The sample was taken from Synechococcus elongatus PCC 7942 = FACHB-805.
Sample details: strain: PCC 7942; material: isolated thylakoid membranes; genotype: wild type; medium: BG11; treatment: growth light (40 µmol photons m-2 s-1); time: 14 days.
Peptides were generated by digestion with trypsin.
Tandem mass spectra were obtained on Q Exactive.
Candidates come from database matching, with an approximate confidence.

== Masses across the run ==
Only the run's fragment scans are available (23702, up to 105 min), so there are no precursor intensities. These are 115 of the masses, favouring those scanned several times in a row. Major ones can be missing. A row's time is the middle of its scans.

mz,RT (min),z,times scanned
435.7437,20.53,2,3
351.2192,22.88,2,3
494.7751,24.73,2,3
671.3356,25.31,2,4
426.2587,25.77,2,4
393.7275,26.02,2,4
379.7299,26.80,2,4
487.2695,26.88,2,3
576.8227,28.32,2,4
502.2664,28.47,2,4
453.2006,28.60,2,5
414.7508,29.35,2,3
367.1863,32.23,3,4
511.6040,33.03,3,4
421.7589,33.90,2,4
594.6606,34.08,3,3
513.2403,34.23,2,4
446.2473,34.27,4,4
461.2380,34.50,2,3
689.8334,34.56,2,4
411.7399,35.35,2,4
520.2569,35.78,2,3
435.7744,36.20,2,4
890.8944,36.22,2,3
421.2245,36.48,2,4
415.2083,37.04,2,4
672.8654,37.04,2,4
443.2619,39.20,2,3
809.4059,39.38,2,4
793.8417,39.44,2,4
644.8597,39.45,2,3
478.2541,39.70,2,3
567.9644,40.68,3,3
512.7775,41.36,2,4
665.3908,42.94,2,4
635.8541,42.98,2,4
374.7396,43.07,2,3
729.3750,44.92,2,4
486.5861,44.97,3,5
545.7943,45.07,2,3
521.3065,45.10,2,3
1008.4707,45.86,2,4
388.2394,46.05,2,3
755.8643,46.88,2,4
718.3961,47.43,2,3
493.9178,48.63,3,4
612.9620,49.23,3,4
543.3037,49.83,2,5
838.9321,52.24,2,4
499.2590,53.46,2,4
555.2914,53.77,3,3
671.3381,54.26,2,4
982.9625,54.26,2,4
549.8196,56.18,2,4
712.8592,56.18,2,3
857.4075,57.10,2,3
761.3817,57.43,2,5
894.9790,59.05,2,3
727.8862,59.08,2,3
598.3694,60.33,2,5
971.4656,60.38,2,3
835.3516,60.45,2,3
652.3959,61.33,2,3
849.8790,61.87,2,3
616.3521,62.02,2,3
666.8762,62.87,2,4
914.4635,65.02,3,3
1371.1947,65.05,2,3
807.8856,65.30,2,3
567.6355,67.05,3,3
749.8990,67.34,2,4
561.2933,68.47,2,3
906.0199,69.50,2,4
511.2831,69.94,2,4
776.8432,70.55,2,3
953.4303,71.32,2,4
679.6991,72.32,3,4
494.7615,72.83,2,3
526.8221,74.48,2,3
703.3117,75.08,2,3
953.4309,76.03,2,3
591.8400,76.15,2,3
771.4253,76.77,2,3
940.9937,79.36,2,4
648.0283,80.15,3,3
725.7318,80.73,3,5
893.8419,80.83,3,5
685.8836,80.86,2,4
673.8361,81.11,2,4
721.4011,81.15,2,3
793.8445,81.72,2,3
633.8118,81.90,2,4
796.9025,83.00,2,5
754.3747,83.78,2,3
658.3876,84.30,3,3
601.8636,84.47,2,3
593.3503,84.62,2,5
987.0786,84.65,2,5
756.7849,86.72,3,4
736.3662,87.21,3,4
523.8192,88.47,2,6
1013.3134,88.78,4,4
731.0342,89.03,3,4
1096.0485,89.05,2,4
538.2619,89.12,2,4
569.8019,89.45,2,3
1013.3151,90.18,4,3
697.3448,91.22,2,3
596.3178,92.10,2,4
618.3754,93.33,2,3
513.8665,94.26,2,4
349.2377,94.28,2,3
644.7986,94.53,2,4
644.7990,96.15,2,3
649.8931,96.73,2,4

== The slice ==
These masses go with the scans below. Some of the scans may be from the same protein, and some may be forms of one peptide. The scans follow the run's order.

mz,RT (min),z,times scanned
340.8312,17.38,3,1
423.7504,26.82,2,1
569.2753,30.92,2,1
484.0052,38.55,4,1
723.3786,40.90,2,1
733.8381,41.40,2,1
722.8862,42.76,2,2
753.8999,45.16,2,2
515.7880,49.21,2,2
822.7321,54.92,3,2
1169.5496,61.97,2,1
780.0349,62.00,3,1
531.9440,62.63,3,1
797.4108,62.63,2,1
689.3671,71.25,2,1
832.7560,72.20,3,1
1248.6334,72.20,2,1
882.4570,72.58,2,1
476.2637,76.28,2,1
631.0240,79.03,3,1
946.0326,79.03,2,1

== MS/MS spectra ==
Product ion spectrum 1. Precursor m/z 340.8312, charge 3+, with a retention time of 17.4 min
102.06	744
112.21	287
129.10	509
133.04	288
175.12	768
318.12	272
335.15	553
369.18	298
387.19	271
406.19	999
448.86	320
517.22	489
Proposed sequence: KEEVEAC[+57.0215]R
P(correct): 99%
Peak assignments: 102.06: imm(E), 133.04: imm(C(cam)), 175.12: y1, 318.12: y2-NH3, 335.15: y2, 369.18: b3-H2O, 387.19: b3, 406.19: y3, 517.22: y4-H2O

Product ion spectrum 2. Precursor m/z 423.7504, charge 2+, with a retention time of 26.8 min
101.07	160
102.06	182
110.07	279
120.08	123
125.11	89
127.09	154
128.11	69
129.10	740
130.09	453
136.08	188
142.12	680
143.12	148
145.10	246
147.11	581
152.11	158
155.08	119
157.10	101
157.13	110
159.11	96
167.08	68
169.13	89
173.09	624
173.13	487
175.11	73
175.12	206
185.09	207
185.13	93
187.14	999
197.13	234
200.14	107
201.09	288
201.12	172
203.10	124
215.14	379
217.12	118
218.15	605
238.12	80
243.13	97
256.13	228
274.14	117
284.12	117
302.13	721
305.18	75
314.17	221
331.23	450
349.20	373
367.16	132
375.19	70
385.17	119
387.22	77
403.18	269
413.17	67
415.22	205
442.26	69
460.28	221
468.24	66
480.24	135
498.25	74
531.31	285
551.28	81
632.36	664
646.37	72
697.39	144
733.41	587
Proposed sequence: ITTAELAK
P(correct): 99%
Peak assignments: 102.06: imm(E), 129.10: y1-H2O, 130.09: y1-NH3, 147.11: y1, 187.14: a2, 197.13: b2-H2O, 200.14: y2-H2O, 201.12: y2-NH3, 215.14: b2, 218.15: y2, 256.13: internal-TTA-H2O, 274.14: internal-TTA, 284.12: internal-TAE-H2O, 302.13: internal-TAE, 314.17: internal-AEL, 331.23: y3, 387.22: b4, 403.18: internal-TTAE, 415.22: internal-TAEL, 442.26: y4-H2O, 460.28: y4, 498.25: b5-H2O, 531.31: y5, 632.36: y6, 733.41: y7

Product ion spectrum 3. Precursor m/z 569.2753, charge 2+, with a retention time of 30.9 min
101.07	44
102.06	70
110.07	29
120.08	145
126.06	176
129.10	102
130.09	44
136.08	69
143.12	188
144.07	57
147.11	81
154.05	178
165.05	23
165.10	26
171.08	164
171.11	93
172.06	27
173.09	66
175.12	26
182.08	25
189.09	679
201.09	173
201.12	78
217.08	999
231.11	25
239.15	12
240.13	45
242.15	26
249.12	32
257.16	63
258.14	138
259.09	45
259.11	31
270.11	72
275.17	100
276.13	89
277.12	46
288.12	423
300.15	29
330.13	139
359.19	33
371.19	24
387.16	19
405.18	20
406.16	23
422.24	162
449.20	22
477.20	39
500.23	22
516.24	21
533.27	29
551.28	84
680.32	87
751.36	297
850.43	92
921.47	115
Proposed sequence: SEAVAEEFQK
P(correct): 99%
Peak assignments: 101.07: imm(Q), 102.06: imm(E), 120.08: imm(F), 129.10: y1-H2O, 130.09: y1-NH3, 143.12: internal-AV-CO, 147.11: y1, 171.11: internal-AV, 173.09: internal-EA-CO, 189.09: a2, 201.09: internal-EA, 217.08: b2, 242.15: internal-AVA, 249.12: internal-EF-CO, 257.16: y2-H2O, 258.14: y2-NH3, 259.09: internal-EE, 259.11: internal-EF-H2O, 270.11: b3-H2O, 275.17: y2, 276.13: internal-FQ, 277.12: internal-EF, 288.12: b3, 300.15: internal-EAV, 330.13: internal-AEE, 371.19: internal-EAVA, 387.16: internal-EFQ-H2O, 405.18: internal-EFQ, 406.16: internal-EEF, 422.24: y3, 477.20: internal-AEEF, 533.27: y4-H2O, 551.28: y4, 680.32: y5, 751.36: y6, 850.43: y7, 921.47: y8

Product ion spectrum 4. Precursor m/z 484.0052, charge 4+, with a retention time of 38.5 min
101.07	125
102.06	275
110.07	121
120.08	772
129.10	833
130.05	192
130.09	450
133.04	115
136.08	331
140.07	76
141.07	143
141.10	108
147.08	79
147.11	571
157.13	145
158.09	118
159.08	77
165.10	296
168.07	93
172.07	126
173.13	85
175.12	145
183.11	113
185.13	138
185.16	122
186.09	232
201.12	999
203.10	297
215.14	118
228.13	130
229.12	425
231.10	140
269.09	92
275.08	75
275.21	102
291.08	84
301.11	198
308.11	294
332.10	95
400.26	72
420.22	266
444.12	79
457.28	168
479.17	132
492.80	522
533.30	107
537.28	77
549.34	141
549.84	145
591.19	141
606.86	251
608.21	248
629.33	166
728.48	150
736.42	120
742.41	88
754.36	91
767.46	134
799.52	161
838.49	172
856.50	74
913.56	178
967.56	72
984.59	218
Proposed sequence: FC[+57.0215]NGEIDIANASRPIKK
P(correct): 99%
Peak assignments: 102.06: imm(E), 120.08: imm(F), 129.10: y1-H2O, 130.09: y1-NH3, 133.04: imm(C(cam)), 147.11: y1, 275.21: y2, 301.11: internal-NGE, 308.11: b2, 332.10: internal-C[+57.0215]NG, 400.26: y7 2+, 457.28: y8 2+, 479.17: b4, 492.80: y9 2+, 549.34: y10 2+, 549.84: y10 2+ 13C, 591.19: b5-NH3, 606.86: y11 2+, 608.21: b5, 728.48: y6, 799.52: y7, 913.56: y8, 967.56: y9-NH3, 984.59: y9

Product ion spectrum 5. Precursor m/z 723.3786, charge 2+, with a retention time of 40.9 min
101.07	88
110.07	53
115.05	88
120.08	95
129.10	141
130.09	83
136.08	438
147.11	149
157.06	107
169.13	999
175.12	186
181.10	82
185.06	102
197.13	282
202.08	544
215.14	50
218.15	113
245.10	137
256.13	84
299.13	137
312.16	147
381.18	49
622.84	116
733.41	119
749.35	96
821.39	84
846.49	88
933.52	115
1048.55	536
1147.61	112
Against scan 2, this peptide measures about 599.26 Da heavier. The peaks in common include scan 2's y1, y2 and y7.
Proposed sequence: SNPVN[+0.9840]SITTAELAK
P(correct): 99%
Peak assignments: 129.10: y1-H2O, 130.09: y1-NH3, 147.11: y1, 169.13: internal-PV-CO, 185.06: b2-NH3, 197.13: internal-PV, 202.08: b2, 215.14: internal-IT, 218.15: y2, 299.13: b3, 312.16: internal-PVN[+0.9840], 381.18: b4-NH3, 622.84: y12 2+, 733.41: y7, 846.49: y8, 933.52: y9, 1048.55: y10, 1147.61: y11

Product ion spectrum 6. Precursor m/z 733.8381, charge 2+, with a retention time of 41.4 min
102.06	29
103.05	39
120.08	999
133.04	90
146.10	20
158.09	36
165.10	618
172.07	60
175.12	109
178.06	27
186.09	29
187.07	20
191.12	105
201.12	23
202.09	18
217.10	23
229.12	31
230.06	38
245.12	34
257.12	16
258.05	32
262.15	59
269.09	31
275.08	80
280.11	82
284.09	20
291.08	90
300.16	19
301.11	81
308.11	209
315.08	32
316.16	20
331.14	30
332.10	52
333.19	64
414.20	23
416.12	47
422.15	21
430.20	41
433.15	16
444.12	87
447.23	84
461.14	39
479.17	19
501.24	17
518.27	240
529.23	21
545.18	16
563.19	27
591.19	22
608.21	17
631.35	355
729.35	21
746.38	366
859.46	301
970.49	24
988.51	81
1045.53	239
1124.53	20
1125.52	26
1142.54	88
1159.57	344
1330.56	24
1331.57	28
Against scan 4, this peptide measures about 466.33 Da lighter. Recurring here: scan 4's b2, b4 and b5. Shifted by that mass: scan 4's y6 to 262.15 (y2 here), y7 to 333.19 (y3 here), y8 to 447.23 (y4 here), y9 to 518.27 (y5 here).
Proposed sequence: FC[+57.0215]NGEIDIANASR
P(correct): 99%
Peak assignments: 102.06: imm(E), 120.08: imm(F), 133.04: imm(C(cam)), 158.09: y1-NH3, 172.07: internal-NG, 175.12: y1, 186.09: internal-AN, 187.07: internal-GE, 201.12: internal-ID-CO, 229.12: internal-ID, 245.12: y2-NH3, 257.12: internal-ANA, 262.15: y2, 275.08: internal-C[+57.0215]N, 280.11: a2, 300.16: internal-GEI, 301.11: internal-NGE, 308.11: b2, 316.16: y3-NH3, 332.10: internal-C[+57.0215]NG, 333.19: y3, 414.20: internal-NGEI, 422.15: b3, 430.20: y4-NH3, 447.23: y4, 461.14: internal-C[+57.0215]NGE, 479.17: b4, 501.24: y5-NH3, 518.27: y5, 591.19: b5-NH3, 608.21: b5, 631.35: y6, 729.35: y7-NH3, 746.38: y7, 859.46: y8, 970.49: y9-H2O, 988.51: y9, 1045.53: y10, 1142.54: y11-NH3, 1159.57: y11

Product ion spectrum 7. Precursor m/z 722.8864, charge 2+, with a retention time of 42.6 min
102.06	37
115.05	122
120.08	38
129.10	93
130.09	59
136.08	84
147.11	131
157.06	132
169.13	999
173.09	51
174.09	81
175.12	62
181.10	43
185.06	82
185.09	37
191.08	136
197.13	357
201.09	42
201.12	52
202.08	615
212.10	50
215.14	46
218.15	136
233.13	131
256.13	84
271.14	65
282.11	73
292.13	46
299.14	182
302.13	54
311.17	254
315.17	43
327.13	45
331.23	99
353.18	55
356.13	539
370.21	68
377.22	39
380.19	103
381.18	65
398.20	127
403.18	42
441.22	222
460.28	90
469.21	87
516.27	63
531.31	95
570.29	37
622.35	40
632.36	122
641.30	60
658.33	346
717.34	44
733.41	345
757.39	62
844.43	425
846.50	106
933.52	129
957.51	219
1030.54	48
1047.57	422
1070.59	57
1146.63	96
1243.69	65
Against scan 5, the neutral mass is about 0.98 Da lighter. The peaks in common include scan 5's b2, b3, y1, y2, y7, y8 and y9. Moved by the same mass, divided by the ion's charge: that scan's y10 to 1047.57, y11 to 1146.63, y12 2+ to 622.35.
Proposed sequence: SNPVNSITTAELAK
P(correct): 99%
Peak assignments: 102.06: imm(E), 129.10: y1-H2O, 130.09: y1-NH3, 147.11: y1, 174.09: a2, 185.06: b2-NH3, 201.12: y2-NH3, 202.08: b2, 218.15: y2, 271.14: a3, 282.11: b3-NH3, 299.14: b3, 302.13: internal-TAE, 311.17: internal-NPV, 315.17: internal-NSI, 331.23: y3, 370.21: a4, 380.19: b4-H2O, 381.18: b4-NH3, 398.20: b4, 403.18: internal-TTAE, 460.28: y4, 531.31: y5, 622.35: y12 2+, 632.36: y6, 733.41: y7, 846.50: y8, 933.52: y9, 1030.54: y10-NH3, 1047.57: y10, 1146.63: y11, 1243.69: y12

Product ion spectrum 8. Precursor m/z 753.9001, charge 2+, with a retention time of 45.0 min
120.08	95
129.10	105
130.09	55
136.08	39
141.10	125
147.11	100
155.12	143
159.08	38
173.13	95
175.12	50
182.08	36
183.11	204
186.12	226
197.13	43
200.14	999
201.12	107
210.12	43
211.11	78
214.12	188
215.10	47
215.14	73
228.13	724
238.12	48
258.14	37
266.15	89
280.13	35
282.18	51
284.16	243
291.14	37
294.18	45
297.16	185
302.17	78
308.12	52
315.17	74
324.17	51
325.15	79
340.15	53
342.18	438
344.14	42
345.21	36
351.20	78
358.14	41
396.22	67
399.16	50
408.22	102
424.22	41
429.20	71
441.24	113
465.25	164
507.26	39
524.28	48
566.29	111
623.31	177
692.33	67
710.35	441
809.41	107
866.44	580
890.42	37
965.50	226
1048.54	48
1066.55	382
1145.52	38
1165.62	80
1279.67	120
Proposed sequence: NINVTVGVSGTGGGFK
P(correct): 99%
Peak assignments: 120.08: imm(F), 129.10: y1-H2O, 130.09: y1-NH3, 147.11: y1, 159.08: internal-GT, 173.13: internal-VT-CO, 183.11: internal-VT-H2O, 186.12: internal-NV-CO, 200.14: a2, 201.12: internal-VT, 210.12: b2-H2O, 211.11: b2-NH3, 214.12: internal-NV, 228.13: b2, 258.14: internal-TVG, 294.18: y2, 297.16: internal-NVT-H2O, 315.17: internal-NVT, 324.17: b3-H2O, 325.15: b3-NH3, 342.18: b3, 351.20: y3, 408.22: y4, 424.22: b4-NH3, 441.24: b4, 465.25: y5, 524.28: b5-H2O, 566.29: y6, 623.31: y7, 692.33: y8-H2O, 710.35: y8, 809.41: y9, 866.44: y10, 965.50: y11, 1048.54: y12-H2O, 1066.55: y12, 1165.62: y13, 1279.67: y14

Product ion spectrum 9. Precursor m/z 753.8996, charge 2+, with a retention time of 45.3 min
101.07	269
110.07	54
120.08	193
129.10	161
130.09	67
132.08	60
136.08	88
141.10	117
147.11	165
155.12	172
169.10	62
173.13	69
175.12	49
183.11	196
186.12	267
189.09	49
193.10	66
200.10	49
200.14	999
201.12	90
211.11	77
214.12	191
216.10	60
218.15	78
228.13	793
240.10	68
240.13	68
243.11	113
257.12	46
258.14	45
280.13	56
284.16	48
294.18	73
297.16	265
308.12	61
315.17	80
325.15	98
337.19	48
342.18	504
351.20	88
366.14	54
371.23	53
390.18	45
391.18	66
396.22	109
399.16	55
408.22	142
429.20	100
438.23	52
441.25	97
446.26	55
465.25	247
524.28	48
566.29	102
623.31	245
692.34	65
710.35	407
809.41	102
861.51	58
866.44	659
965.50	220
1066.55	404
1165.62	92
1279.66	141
The same precursor as scan 8 and at about the same time. Recurring here: that scan's y7, y8, y9, y10, y11, y12, y13 and y14.
Proposed sequence: NINVTVGVSGTGGGFK
P(correct): 99%
Peak assignments: 120.08: imm(F), 129.10: y1-H2O, 130.09: y1-NH3, 147.11: y1, 173.13: internal-VT-CO, 183.11: internal-VT-H2O, 186.12: internal-NV-CO, 200.14: a2, 201.12: internal-VT, 211.11: b2-NH3, 214.12: internal-NV, 216.10: internal-GTG, 228.13: b2, 240.13: internal-TVG-H2O, 258.14: internal-TVG, 294.18: y2, 297.16: internal-NVT-H2O, 315.17: internal-NVT, 325.15: b3-NH3, 342.18: b3, 351.20: y3, 408.22: y4, 441.25: b4, 465.25: y5, 524.28: b5-H2O, 566.29: y6, 623.31: y7, 692.34: y8-H2O, 710.35: y8, 809.41: y9, 866.44: y10, 965.50: y11, 1066.55: y12, 1165.62: y13, 1279.66: y14

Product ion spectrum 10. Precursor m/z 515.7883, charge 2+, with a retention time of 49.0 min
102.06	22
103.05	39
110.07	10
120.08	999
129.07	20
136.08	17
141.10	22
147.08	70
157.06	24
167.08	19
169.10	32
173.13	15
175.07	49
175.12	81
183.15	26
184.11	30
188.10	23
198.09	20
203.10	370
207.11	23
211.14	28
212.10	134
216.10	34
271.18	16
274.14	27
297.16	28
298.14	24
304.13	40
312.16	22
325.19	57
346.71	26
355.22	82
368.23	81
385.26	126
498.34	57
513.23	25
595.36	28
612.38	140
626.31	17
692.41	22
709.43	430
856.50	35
Proposed sequence: SSFPNLPLR
P(correct): 99%
Peak assignments: 120.08: imm(F), 147.08: a2, 157.06: b2-H2O, 175.07: b2, 175.12: y1, 183.15: internal-LP-CO, 184.11: internal-PN-CO, 211.14: internal-LP, 212.10: internal-PN, 271.18: y2-NH3, 304.13: b3-H2O, 325.19: internal-PNL, 346.71: y6-NH3 2+, 355.22: y6 2+, 368.23: y3-NH3, 385.26: y3, 498.34: y4, 595.36: y5-NH3, 612.38: y5, 692.41: y6-NH3, 709.43: y6, 856.50: y7

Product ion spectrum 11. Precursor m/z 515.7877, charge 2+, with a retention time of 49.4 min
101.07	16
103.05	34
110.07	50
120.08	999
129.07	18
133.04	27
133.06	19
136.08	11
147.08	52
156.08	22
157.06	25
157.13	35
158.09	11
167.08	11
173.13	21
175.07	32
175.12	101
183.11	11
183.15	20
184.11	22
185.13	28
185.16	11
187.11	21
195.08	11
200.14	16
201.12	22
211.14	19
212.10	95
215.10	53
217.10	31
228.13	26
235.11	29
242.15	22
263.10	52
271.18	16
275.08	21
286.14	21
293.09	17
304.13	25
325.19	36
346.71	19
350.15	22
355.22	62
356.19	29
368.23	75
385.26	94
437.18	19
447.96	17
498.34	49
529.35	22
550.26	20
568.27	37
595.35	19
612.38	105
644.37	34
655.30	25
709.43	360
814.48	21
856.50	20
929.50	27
Same precursor as scan 10 and at about the same time. The peaks in common include that scan's b2, y1, y3, y4, y5, y6, y6 2+ and y7.
Proposed sequence: SSFPNLPLR
P(correct): 99%
Peak assignments: 120.08: imm(F), 147.08: a2, 157.06: b2-H2O, 158.09: y1-NH3, 175.07: b2, 175.12: y1, 183.15: internal-LP-CO, 184.11: internal-PN-CO, 200.14: internal-NL-CO, 211.14: internal-LP, 212.10: internal-PN, 217.10: internal-SF-H2O, 228.13: internal-NL, 235.11: internal-SF, 271.18: y2-NH3, 304.13: b3-H2O, 325.19: internal-PNL, 346.71: y6-NH3 2+, 355.22: y6 2+, 368.23: y3-NH3, 385.26: y3, 498.34: y4, 595.35: y5-NH3, 612.38: y5, 709.43: y6, 856.50: y7

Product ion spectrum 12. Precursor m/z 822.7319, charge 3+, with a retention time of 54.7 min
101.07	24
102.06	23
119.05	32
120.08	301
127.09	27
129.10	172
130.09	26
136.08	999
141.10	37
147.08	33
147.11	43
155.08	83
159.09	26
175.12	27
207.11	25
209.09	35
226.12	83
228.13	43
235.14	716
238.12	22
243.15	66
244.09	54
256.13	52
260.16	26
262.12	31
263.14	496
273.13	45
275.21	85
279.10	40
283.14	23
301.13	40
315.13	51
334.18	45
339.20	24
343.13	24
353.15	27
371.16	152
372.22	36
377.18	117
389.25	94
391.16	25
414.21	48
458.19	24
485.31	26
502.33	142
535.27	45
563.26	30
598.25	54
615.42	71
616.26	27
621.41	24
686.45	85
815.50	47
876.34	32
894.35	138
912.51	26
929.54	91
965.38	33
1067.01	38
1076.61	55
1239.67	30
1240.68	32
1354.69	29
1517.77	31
Proposed sequence: VYAPGTDSGTYDYFNEAILNKK
P(correct): 99%
Peak assignments: 102.06: imm(E), 120.08: imm(F), 127.09: internal-PG-CO, 129.10: y1-H2O, 130.09: y1-NH3, 136.08: imm(Y), 147.11: y1, 155.08: internal-PG, 226.12: internal-APG, 228.13: internal-LN, 235.14: a2, 238.12: internal-PGT-H2O, 243.15: internal-NK, 244.09: internal-NE, 256.13: internal-PGT, 262.12: internal-FN, 263.14: b2, 275.21: y2, 279.10: internal-YD, 315.13: internal-NEA, 334.18: b3, 371.16: internal-PGTD, 372.22: y3-NH3, 389.25: y3, 391.16: internal-FNE, 458.19: internal-PGTDS, 485.31: y4-NH3, 502.33: y4, 615.42: y5, 686.45: y6, 815.50: y7, 912.51: y8-NH3, 929.54: y8, 1067.01: y19 2+, 1076.61: y9, 1239.67: y10, 1240.68: y10 13C, 1354.69: y11, 1517.77: y12

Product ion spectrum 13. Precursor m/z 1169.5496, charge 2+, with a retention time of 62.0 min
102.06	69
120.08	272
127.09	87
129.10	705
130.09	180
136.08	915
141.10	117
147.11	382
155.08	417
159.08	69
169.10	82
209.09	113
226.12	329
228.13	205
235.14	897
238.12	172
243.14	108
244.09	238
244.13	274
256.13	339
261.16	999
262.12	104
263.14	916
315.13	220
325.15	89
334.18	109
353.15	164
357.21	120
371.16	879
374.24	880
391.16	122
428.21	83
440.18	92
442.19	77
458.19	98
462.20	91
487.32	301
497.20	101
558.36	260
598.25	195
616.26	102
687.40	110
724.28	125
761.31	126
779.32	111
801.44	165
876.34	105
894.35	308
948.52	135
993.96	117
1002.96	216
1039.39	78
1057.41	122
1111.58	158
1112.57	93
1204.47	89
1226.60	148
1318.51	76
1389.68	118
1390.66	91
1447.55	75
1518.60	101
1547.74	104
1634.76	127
Compared with scan 12, the neutral mass is about 128.09 Da lighter. Recurring here: scan 12's b2, b3 and y1. Shifted by that mass: that scan's y3 to 261.16 (y2 here), y4 to 374.24 (y3 here), y5 to 487.32 (y4 here), y6 to 558.36 (y5 here), y7 to 687.40 (y6 here).
Proposed sequence: VYAPGTDSGTYDYFNEAILNK
P(correct): 99%
Peak assignments: 102.06: imm(E), 120.08: imm(F), 127.09: internal-PG-CO, 129.10: y1-H2O, 130.09: y1-NH3, 136.08: imm(Y), 141.10: internal-AP-CO, 147.11: y1, 155.08: internal-PG, 159.08: internal-GT, 169.10: internal-AP, 226.12: internal-APG, 228.13: internal-LN, 235.14: a2, 238.12: internal-PGT-H2O, 243.14: y2-H2O, 244.09: internal-NE, 244.13: y2-NH3, 256.13: internal-PGT, 261.16: y2, 262.12: internal-FN, 263.14: b2, 315.13: internal-NEA, 334.18: b3, 357.21: y3-NH3, 371.16: internal-PGTD, 374.24: y3, 391.16: internal-FNE, 428.21: internal-NEAI, 458.19: internal-PGTDS, 462.20: internal-FNEA, 487.32: y4, 558.36: y5, 687.40: y6, 801.44: y7, 948.52: y8, 993.96: y18-H2O 2+, 1002.96: y18 2+, 1111.58: y9, 1226.60: y10, 1389.68: y11, 1547.74: y13, 1634.76: y14

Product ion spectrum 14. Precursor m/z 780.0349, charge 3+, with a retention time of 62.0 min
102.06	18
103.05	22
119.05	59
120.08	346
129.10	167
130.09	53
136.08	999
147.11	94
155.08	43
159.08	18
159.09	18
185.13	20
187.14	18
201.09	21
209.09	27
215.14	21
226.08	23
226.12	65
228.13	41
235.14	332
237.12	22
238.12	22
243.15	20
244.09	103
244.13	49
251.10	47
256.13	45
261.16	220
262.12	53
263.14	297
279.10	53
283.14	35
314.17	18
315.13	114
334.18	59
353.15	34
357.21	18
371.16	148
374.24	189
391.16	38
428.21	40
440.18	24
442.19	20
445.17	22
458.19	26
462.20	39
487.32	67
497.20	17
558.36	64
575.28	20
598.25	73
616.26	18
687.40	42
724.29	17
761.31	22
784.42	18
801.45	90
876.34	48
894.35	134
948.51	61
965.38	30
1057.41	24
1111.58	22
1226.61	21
The same neutral mass as scan 13, in a different charge state and at about the same time. Recurring here: scan 13's y3, y4, y5, y6, y7, y8, y9 and y10.
Proposed sequence: VYAPGTDSGTYDYFNEAILNK
P(correct): 99%
Peak assignments: 102.06: imm(E), 120.08: imm(F), 129.10: y1-H2O, 130.09: y1-NH3, 136.08: imm(Y), 147.11: y1, 155.08: internal-PG, 159.08: internal-GT, 185.13: internal-AI, 201.09: internal-EA, 226.08: internal-NE-H2O, 226.12: internal-APG, 228.13: internal-LN, 235.14: a2, 238.12: internal-PGT-H2O, 243.15: y2-H2O, 244.09: internal-NE, 244.13: y2-NH3, 251.10: internal-YD-CO, 256.13: internal-PGT, 261.16: y2, 262.12: internal-FN, 263.14: b2, 279.10: internal-YD, 314.17: internal-EAI, 315.13: internal-NEA, 334.18: b3, 357.21: y3-NH3, 371.16: internal-PGTD, 374.24: y3, 391.16: internal-FNE, 428.21: internal-NEAI, 458.19: internal-PGTDS, 462.20: internal-FNEA, 487.32: y4, 558.36: y5, 687.40: y6, 784.42: y7-NH3, 801.45: y7, 948.51: y8, 1111.58: y9, 1226.61: y10

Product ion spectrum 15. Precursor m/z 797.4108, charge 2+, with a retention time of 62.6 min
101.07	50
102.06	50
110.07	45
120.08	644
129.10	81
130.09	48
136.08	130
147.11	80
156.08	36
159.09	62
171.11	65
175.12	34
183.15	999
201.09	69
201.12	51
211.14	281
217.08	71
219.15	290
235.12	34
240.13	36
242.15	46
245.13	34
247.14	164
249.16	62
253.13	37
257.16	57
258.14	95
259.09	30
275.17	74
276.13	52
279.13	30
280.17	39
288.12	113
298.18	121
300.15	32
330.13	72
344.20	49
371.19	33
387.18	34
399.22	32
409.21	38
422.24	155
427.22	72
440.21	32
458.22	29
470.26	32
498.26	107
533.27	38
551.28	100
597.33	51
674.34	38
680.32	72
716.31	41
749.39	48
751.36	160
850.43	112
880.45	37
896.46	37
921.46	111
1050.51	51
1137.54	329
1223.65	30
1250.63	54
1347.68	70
Compared with scan 3, the neutral mass is about 456.27 Da heavier. Shared peaks include scan 3's y1, y2, y3, y4, y5, y6, y7 and y8.
Proposed sequence: VFPISEAVAEEFQK
P(correct): 99%
Peak assignments: 101.07: imm(Q), 102.06: imm(E), 120.08: imm(F), 129.10: y1-H2O, 130.09: y1-NH3, 147.11: y1, 171.11: internal-AV, 183.15: internal-PI-CO, 201.09: internal-EA, 201.12: internal-IS, 211.14: internal-PI, 217.08: internal-SE, 219.15: a2, 242.15: internal-AVA, 245.13: internal-FP, 247.14: b2, 257.16: y2-H2O, 258.14: y2-NH3, 259.09: internal-EE, 275.17: y2, 276.13: internal-FQ, 280.17: internal-PIS-H2O, 288.12: internal-SEA, 298.18: internal-PIS, 300.15: internal-EAV, 330.13: internal-AEE, 344.20: b3, 371.19: internal-EAVA, 422.24: y3, 427.22: internal-PISE, 498.26: internal-PISEA, 533.27: y4-H2O, 551.28: y4, 597.33: internal-PISEAV, 674.34: y12 2+, 680.32: y5, 751.36: y6, 850.43: y7, 921.46: y8, 1050.51: y9, 1137.54: y10, 1250.63: y11, 1347.68: y12

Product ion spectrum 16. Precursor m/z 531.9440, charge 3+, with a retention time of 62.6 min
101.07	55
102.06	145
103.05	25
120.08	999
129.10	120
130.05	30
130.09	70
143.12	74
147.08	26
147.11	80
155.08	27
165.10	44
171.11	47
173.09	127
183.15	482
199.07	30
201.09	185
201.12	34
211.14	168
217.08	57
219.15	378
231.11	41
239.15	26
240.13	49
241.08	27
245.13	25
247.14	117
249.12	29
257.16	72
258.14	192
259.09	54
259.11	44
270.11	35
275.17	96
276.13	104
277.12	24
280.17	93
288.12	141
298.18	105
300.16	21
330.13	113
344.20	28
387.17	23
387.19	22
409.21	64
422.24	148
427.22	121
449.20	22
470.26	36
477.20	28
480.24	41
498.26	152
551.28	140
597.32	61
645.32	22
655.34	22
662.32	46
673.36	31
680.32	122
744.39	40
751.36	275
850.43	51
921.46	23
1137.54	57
Same neutral mass as scan 15, in a different charge state and at about the same time. Shared peaks include that scan's y2, y3, y4, y5, y6, y7, y8 and y10.
Proposed sequence: VFPISEAVAEEFQK
P(correct): 99%
Peak assignments: 101.07: imm(Q), 102.06: imm(E), 120.08: imm(F), 129.10: y1-H2O, 130.09: y1-NH3, 143.12: internal-AV-CO, 147.11: y1, 171.11: internal-AV, 173.09: internal-EA-CO, 183.15: internal-PI-CO, 199.07: internal-SE-H2O, 201.09: internal-EA, 201.12: internal-IS, 211.14: internal-PI, 217.08: internal-SE, 219.15: a2, 241.08: internal-EE-H2O, 245.13: internal-FP, 247.14: b2, 249.12: internal-EF-CO, 257.16: y2-H2O, 258.14: y2-NH3, 259.09: internal-EE, 259.11: internal-EF-H2O, 270.11: internal-SEA-H2O, 275.17: y2, 276.13: internal-FQ, 277.12: internal-EF, 280.17: internal-PIS-H2O, 288.12: internal-SEA, 298.18: internal-PIS, 300.16: internal-EAV, 330.13: internal-AEE, 344.20: b3, 387.19: internal-SEAV, 422.24: y3, 427.22: internal-PISE, 477.20: internal-AEEF, 498.26: internal-PISEA, 551.28: y4, 597.32: internal-PISEAV, 655.34: b6-H2O, 662.32: y5-H2O, 673.36: b6, 680.32: y5, 744.39: b7, 751.36: y6, 850.43: y7, 921.46: y8, 1137.54: y10

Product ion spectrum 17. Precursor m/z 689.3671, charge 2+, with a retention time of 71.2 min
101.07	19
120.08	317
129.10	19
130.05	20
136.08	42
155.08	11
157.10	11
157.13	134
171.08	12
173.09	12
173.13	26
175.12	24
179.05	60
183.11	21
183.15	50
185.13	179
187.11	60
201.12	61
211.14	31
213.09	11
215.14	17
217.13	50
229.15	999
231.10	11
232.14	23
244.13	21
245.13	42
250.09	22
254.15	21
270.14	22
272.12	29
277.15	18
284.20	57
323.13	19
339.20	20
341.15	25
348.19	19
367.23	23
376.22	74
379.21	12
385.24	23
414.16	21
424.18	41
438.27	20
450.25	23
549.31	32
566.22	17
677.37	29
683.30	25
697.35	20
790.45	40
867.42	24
Proposed sequence: ALVTADGSSTVFPI
P(correct): 85%
Peak assignments: 120.08: imm(F), 155.08: internal-TA-H2O, 157.13: a2, 173.09: internal-TA, 173.13: internal-VT-CO, 183.11: internal-VT-H2O, 185.13: b2, 201.12: internal-VT, 211.14: y2-H2O, 217.13: internal-FP-CO, 229.15: y2, 245.13: internal-FP, 284.20: b3, 348.19: internal-TVF, 367.23: b4-H2O, 376.22: y3, 385.24: b4, 438.27: b5-H2O, 697.35: b8-H2O

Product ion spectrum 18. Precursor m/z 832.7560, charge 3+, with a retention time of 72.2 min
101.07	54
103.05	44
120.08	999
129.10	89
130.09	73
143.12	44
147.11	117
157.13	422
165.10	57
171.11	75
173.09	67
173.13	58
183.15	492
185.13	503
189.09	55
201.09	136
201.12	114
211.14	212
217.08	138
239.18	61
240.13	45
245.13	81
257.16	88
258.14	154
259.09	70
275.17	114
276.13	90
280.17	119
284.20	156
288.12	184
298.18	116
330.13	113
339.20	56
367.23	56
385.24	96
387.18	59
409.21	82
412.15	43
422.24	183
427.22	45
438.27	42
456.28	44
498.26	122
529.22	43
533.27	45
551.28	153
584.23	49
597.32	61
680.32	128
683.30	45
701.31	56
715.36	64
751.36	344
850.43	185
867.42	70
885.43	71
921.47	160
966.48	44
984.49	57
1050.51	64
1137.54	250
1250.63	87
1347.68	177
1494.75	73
Against scan 16, the neutral mass is about 902.44 Da heavier. Recurring here: scan 16's y2, y3, y4, y5, y6, y7, y8 and y10.
Proposed sequence: ALVTADGSSTVFPISEAVAEEFQK
P(correct): 99%
Peak assignments: 101.07: imm(Q), 120.08: imm(F), 129.10: y1-H2O, 130.09: y1-NH3, 143.12: internal-AV-CO, 147.11: y1, 157.13: a2, 171.11: internal-AV, 173.09: internal-TA, 173.13: internal-VT-CO, 183.15: internal-PI-CO, 185.13: b2, 189.09: internal-ST, 201.09: internal-EA, 201.12: internal-VT, 211.14: internal-PI, 217.08: internal-SE, 245.13: internal-FP, 257.16: y2-H2O, 258.14: y2-NH3, 259.09: internal-EE, 275.17: y2, 276.13: internal-FQ, 280.17: internal-PIS-H2O, 284.20: b3, 288.12: internal-TAD, 298.18: internal-PIS, 330.13: internal-AEE, 367.23: b4-H2O, 385.24: b4, 422.24: y3, 427.22: internal-PISE, 438.27: b5-H2O, 456.28: b5, 498.26: internal-PISEA, 533.27: y4-H2O, 551.28: y4, 597.32: internal-PISEAV, 680.32: y5, 715.36: b8, 751.36: y6, 850.43: y7, 885.43: b10-H2O, 921.47: y8, 984.49: b11-H2O, 1050.51: y9, 1137.54: y10, 1250.63: y11, 1347.68: y12, 1494.75: y13

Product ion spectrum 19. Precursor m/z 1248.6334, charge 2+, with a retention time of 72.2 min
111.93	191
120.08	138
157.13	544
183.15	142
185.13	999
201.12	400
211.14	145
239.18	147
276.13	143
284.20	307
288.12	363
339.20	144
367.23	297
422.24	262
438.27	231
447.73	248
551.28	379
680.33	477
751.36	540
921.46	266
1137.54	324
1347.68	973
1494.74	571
The same neutral mass as scan 18, at another charge and at about the same time. Shared peaks include scan 18's y3, y4, y5, y6, y8, y10, y12 and y13.
Proposed sequence: ALVTADGSSTVFPISEAVAEEFQK
P(correct): 90%
Peak assignments: 120.08: imm(F), 157.13: a2, 183.15: internal-PI-CO, 185.13: b2, 201.12: internal-VT, 211.14: internal-PI, 276.13: internal-FQ, 284.20: b3, 288.12: internal-TAD, 367.23: b4-H2O, 422.24: y3, 438.27: b5-H2O, 551.28: y4, 680.33: y5, 751.36: y6, 921.46: y8, 1137.54: y10, 1347.68: y12, 1494.74: y13

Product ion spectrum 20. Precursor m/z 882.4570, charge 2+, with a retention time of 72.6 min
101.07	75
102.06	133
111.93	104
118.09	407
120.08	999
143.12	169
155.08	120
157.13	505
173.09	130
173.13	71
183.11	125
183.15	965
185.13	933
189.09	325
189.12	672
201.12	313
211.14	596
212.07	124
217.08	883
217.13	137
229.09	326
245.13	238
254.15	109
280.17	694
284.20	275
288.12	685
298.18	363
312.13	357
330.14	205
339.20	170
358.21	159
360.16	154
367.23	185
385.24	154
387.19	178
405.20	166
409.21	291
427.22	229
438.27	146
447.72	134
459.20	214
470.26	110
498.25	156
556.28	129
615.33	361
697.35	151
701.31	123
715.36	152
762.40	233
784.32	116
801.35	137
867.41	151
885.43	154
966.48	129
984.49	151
Against scan 17, the neutral mass is about 386.18 Da heavier. The peaks in common include that scan's b2, b3 and b4. Moved by the same mass: that scan's y2 to 615.33 (y6 here), y3 to 762.40 (y7 here).
Proposed sequence: ALVTADGSSTVFPISEAV
P(correct): 99%
Peak assignments: 102.06: imm(E), 118.09: y1, 120.08: imm(F), 157.13: a2, 185.13: b2, 189.12: y2, 280.17: internal-PIS-H2O, 284.20: b3, 288.12: internal-TAD, 298.18: internal-PIS, 358.21: internal-FPI, 367.23: b4-H2O, 385.24: b4, 387.19: y4-H2O, 405.20: y4, 427.22: internal-PISE, 438.27: b5-H2O, 498.25: internal-PISEA, 615.33: y6, 697.35: b8-H2O, 715.36: b8, 762.40: y7, 885.43: b10-H2O, 984.49: b11-H2O

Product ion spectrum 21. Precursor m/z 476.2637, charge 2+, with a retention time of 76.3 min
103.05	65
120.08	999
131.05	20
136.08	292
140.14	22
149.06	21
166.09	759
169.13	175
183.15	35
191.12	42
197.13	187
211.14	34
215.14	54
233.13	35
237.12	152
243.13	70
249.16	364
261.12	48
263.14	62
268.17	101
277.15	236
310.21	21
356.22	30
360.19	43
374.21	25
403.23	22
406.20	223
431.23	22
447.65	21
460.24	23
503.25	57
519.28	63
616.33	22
Proposed sequence: YIELPVAF
P(correct): 99%
Peak assignments: 120.08: imm(F), 136.08: imm(Y), 166.09: y1, 169.13: internal-PV-CO, 183.15: internal-LP-CO, 197.13: internal-PV, 211.14: internal-LP, 215.14: internal-IE-CO, 237.12: y2, 243.13: internal-IE, 249.16: a2, 268.17: internal-PVA, 277.15: b2, 310.21: internal-LPV, 356.22: internal-IEL, 406.20: b3, 519.28: b4, 616.33: b5

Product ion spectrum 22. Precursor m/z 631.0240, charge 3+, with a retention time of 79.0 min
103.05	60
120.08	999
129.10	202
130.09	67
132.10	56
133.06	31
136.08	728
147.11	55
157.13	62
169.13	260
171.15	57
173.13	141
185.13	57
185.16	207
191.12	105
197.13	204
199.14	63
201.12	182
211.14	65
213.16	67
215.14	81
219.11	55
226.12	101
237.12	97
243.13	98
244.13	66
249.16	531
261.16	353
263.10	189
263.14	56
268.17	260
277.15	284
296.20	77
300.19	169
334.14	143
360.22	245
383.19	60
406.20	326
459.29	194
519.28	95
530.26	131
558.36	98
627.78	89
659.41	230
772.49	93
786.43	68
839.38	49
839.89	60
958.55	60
Against scan 21, the neutral mass is about 939.54 Da heavier. Recurring here: that scan's b2, b3 and b4.
Proposed sequence: YIELPVAFDALTVVVNK
P(correct): 99%
Peak assignments: 120.08: imm(F), 129.10: y1-H2O, 130.09: y1-NH3, 136.08: imm(Y), 147.11: y1, 157.13: internal-AL-CO, 169.13: internal-PV-CO, 171.15: internal-VV-CO, 173.13: internal-TV-CO, 185.13: internal-AL, 191.12: internal-AF-CO, 197.13: internal-PV, 199.14: internal-VV, 201.12: internal-TV, 211.14: internal-LP, 215.14: internal-LT, 219.11: internal-AF, 243.13: internal-IE, 244.13: y2-NH3, 249.16: a2, 261.16: y2, 263.10: internal-FD, 268.17: internal-PVA, 277.15: b2, 300.19: internal-TVV, 334.14: internal-AFD, 360.22: y3, 406.20: b3, 459.29: y4, 519.28: b4, 530.26: internal-PVAFD, 558.36: y5, 659.41: y6, 772.49: y7, 786.43: b7, 958.55: y9

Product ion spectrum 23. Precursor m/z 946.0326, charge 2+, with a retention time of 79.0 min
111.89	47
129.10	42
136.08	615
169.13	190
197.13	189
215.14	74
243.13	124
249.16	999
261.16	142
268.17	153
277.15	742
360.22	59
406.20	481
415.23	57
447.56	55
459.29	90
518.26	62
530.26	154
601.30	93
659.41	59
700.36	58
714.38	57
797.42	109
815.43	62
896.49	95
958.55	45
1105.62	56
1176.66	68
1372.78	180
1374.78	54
Same neutral mass as scan 22, in a different charge state and at about the same time. The peaks in common include that scan's b2, b3, y2, y3, y4, y6 and y9.
Proposed sequence: YIELPVAFDALTVVVNK
P(correct): 99%
Peak assignments: 129.10: y1-H2O, 136.08: imm(Y), 169.13: internal-PV-CO, 197.13: internal-PV, 215.14: internal-LT, 243.13: internal-IE, 249.16: a2, 261.16: y2, 268.17: internal-PVA, 277.15: b2, 360.22: y3, 406.20: b3, 415.23: internal-PVAF, 459.29: y4, 530.26: internal-PVAFD, 601.30: internal-PVAFDA, 659.41: y6, 958.55: y9, 1105.62: y10, 1176.66: y11, 1372.78: y13

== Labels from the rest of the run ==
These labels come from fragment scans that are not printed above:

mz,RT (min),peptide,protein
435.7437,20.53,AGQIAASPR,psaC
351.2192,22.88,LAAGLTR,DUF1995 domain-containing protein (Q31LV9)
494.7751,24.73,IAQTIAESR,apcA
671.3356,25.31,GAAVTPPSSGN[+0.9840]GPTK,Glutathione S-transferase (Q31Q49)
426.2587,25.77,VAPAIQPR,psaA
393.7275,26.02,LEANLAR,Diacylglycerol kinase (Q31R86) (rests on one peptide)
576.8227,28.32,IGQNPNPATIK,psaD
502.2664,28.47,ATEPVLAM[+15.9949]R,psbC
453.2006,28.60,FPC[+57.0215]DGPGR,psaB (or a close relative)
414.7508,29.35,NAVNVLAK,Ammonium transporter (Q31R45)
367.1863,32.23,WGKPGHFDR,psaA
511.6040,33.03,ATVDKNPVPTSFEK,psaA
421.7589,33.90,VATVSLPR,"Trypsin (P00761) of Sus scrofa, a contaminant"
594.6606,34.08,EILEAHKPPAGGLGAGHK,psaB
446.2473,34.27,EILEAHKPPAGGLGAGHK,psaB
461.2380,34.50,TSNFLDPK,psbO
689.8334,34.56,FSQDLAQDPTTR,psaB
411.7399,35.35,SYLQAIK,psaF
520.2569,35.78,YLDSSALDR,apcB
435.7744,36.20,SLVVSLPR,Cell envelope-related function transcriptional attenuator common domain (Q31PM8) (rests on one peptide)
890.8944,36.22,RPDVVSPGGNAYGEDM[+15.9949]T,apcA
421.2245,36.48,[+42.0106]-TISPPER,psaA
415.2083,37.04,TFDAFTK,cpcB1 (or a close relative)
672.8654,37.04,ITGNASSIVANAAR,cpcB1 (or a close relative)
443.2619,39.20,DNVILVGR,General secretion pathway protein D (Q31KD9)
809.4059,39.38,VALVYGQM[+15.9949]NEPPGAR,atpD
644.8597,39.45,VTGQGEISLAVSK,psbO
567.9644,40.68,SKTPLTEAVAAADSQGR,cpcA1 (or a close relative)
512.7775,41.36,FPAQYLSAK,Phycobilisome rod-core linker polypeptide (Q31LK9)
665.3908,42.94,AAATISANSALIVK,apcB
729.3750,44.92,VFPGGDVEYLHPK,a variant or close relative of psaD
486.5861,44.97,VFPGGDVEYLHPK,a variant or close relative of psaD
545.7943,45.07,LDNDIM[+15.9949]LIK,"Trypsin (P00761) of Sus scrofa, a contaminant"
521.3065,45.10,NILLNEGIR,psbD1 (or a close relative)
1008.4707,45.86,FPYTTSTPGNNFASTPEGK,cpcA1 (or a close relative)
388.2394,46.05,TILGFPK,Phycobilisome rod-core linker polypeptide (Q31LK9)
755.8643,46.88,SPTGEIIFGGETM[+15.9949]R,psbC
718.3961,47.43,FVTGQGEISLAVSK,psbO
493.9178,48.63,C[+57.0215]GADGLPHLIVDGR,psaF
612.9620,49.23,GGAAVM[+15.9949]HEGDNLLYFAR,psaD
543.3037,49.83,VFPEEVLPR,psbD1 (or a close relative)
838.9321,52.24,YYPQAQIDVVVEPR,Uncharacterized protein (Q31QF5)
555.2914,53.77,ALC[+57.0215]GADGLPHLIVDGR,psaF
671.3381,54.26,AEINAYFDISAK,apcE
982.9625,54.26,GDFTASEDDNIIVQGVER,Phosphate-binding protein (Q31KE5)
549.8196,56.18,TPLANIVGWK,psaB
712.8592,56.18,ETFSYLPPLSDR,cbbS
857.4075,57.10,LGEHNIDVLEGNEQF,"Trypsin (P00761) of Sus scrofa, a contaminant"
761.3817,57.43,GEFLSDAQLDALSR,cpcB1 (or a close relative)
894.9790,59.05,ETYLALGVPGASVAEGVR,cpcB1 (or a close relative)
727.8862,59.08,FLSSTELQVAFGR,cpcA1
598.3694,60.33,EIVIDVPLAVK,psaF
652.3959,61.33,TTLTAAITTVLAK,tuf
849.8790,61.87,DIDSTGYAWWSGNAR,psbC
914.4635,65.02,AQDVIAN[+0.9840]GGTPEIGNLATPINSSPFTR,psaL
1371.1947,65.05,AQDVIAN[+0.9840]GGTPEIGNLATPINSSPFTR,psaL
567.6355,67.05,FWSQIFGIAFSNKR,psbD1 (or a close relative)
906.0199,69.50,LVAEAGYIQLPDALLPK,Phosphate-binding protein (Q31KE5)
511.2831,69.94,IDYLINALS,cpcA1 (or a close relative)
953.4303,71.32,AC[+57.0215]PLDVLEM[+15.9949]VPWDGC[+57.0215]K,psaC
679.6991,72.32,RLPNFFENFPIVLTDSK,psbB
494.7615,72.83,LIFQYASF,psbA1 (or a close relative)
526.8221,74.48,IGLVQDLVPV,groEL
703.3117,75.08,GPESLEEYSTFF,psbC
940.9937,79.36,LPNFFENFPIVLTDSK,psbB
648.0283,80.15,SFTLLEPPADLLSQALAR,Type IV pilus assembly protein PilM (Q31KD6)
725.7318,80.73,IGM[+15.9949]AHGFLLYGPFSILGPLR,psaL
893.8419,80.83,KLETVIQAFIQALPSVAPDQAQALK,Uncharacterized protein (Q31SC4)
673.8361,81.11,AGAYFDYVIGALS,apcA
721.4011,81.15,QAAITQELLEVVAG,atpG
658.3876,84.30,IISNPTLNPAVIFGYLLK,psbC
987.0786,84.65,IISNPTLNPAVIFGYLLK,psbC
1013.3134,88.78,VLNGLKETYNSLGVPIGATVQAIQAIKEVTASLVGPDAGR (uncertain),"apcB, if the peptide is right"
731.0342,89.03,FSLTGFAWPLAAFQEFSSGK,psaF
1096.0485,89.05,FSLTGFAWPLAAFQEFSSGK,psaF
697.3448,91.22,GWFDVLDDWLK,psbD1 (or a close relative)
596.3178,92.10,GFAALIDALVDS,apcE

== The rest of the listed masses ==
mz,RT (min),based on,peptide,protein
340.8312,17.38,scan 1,KEEVEAC[+57.0215]R,sphX
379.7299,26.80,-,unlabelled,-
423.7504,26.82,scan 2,ITTAELAK,sphX
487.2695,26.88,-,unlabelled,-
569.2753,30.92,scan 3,SEAVAEEFQK,sphX
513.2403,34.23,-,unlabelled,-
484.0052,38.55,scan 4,FC[+57.0215]NGEIDIANASRPIKK,sphX
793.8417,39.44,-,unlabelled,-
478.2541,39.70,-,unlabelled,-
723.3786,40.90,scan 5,SNPVN[+0.9840]SITTAELAK,sphX
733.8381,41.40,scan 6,FC[+57.0215]NGEIDIANASR,sphX
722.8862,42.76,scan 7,SNPVNSITTAELAK,sphX
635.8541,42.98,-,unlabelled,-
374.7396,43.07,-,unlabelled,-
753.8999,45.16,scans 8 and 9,NINVTVGVSGTGGGFK,sphX
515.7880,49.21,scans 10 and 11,SSFPNLPLR,sphX
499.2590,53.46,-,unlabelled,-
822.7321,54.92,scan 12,VYAPGTDSGTYDYFNEAILNKK,sphX
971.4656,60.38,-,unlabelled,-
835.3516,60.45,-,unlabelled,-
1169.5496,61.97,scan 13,VYAPGTDSGTYDYFNEAILNK,sphX
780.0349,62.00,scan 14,VYAPGTDSGTYDYFNEAILNK,sphX
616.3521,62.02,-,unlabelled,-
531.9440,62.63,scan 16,VFPISEAVAEEFQK,sphX
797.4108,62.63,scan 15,VFPISEAVAEEFQK,sphX
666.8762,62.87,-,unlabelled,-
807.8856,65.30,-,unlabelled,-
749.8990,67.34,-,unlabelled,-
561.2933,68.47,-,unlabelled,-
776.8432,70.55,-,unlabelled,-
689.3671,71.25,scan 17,ALVTADGSSTVFPI,sphX
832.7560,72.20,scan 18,ALVTADGSSTVFPISEAVAEEFQK,sphX
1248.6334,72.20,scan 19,ALVTADGSSTVFPISEAVAEEFQK,sphX
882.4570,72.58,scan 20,ALVTADGSSTVFPISEAV,sphX
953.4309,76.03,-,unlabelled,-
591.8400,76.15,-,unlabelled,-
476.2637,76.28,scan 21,YIELPVAF,sphX
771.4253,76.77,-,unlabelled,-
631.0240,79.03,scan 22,YIELPVAFDALTVVVNK,sphX
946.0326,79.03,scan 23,YIELPVAFDALTVVVNK,sphX
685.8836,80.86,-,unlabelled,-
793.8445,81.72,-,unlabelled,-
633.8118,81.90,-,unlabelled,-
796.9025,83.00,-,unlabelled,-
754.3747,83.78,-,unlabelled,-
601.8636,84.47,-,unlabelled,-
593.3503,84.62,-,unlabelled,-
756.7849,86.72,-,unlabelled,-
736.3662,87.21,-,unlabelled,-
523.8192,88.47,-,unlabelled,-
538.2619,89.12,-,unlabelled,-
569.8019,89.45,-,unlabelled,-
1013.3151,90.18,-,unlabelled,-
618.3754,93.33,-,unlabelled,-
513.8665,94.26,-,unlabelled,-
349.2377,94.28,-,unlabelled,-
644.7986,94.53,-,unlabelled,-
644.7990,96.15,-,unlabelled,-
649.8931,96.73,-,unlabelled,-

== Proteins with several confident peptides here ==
- Scans 1, 2, 3, 4, 5, 6, 7, 8, 9, 10, 11, 12, 13, 14, 15, 16, 17, 18, 19, 20, 21, 22 and 23: 16 peptides of Protein SphX (sphX, P39665). These scans cover residues 35-58, 62-77, 79-102, 108-138 and 156-186 of its 337 residues.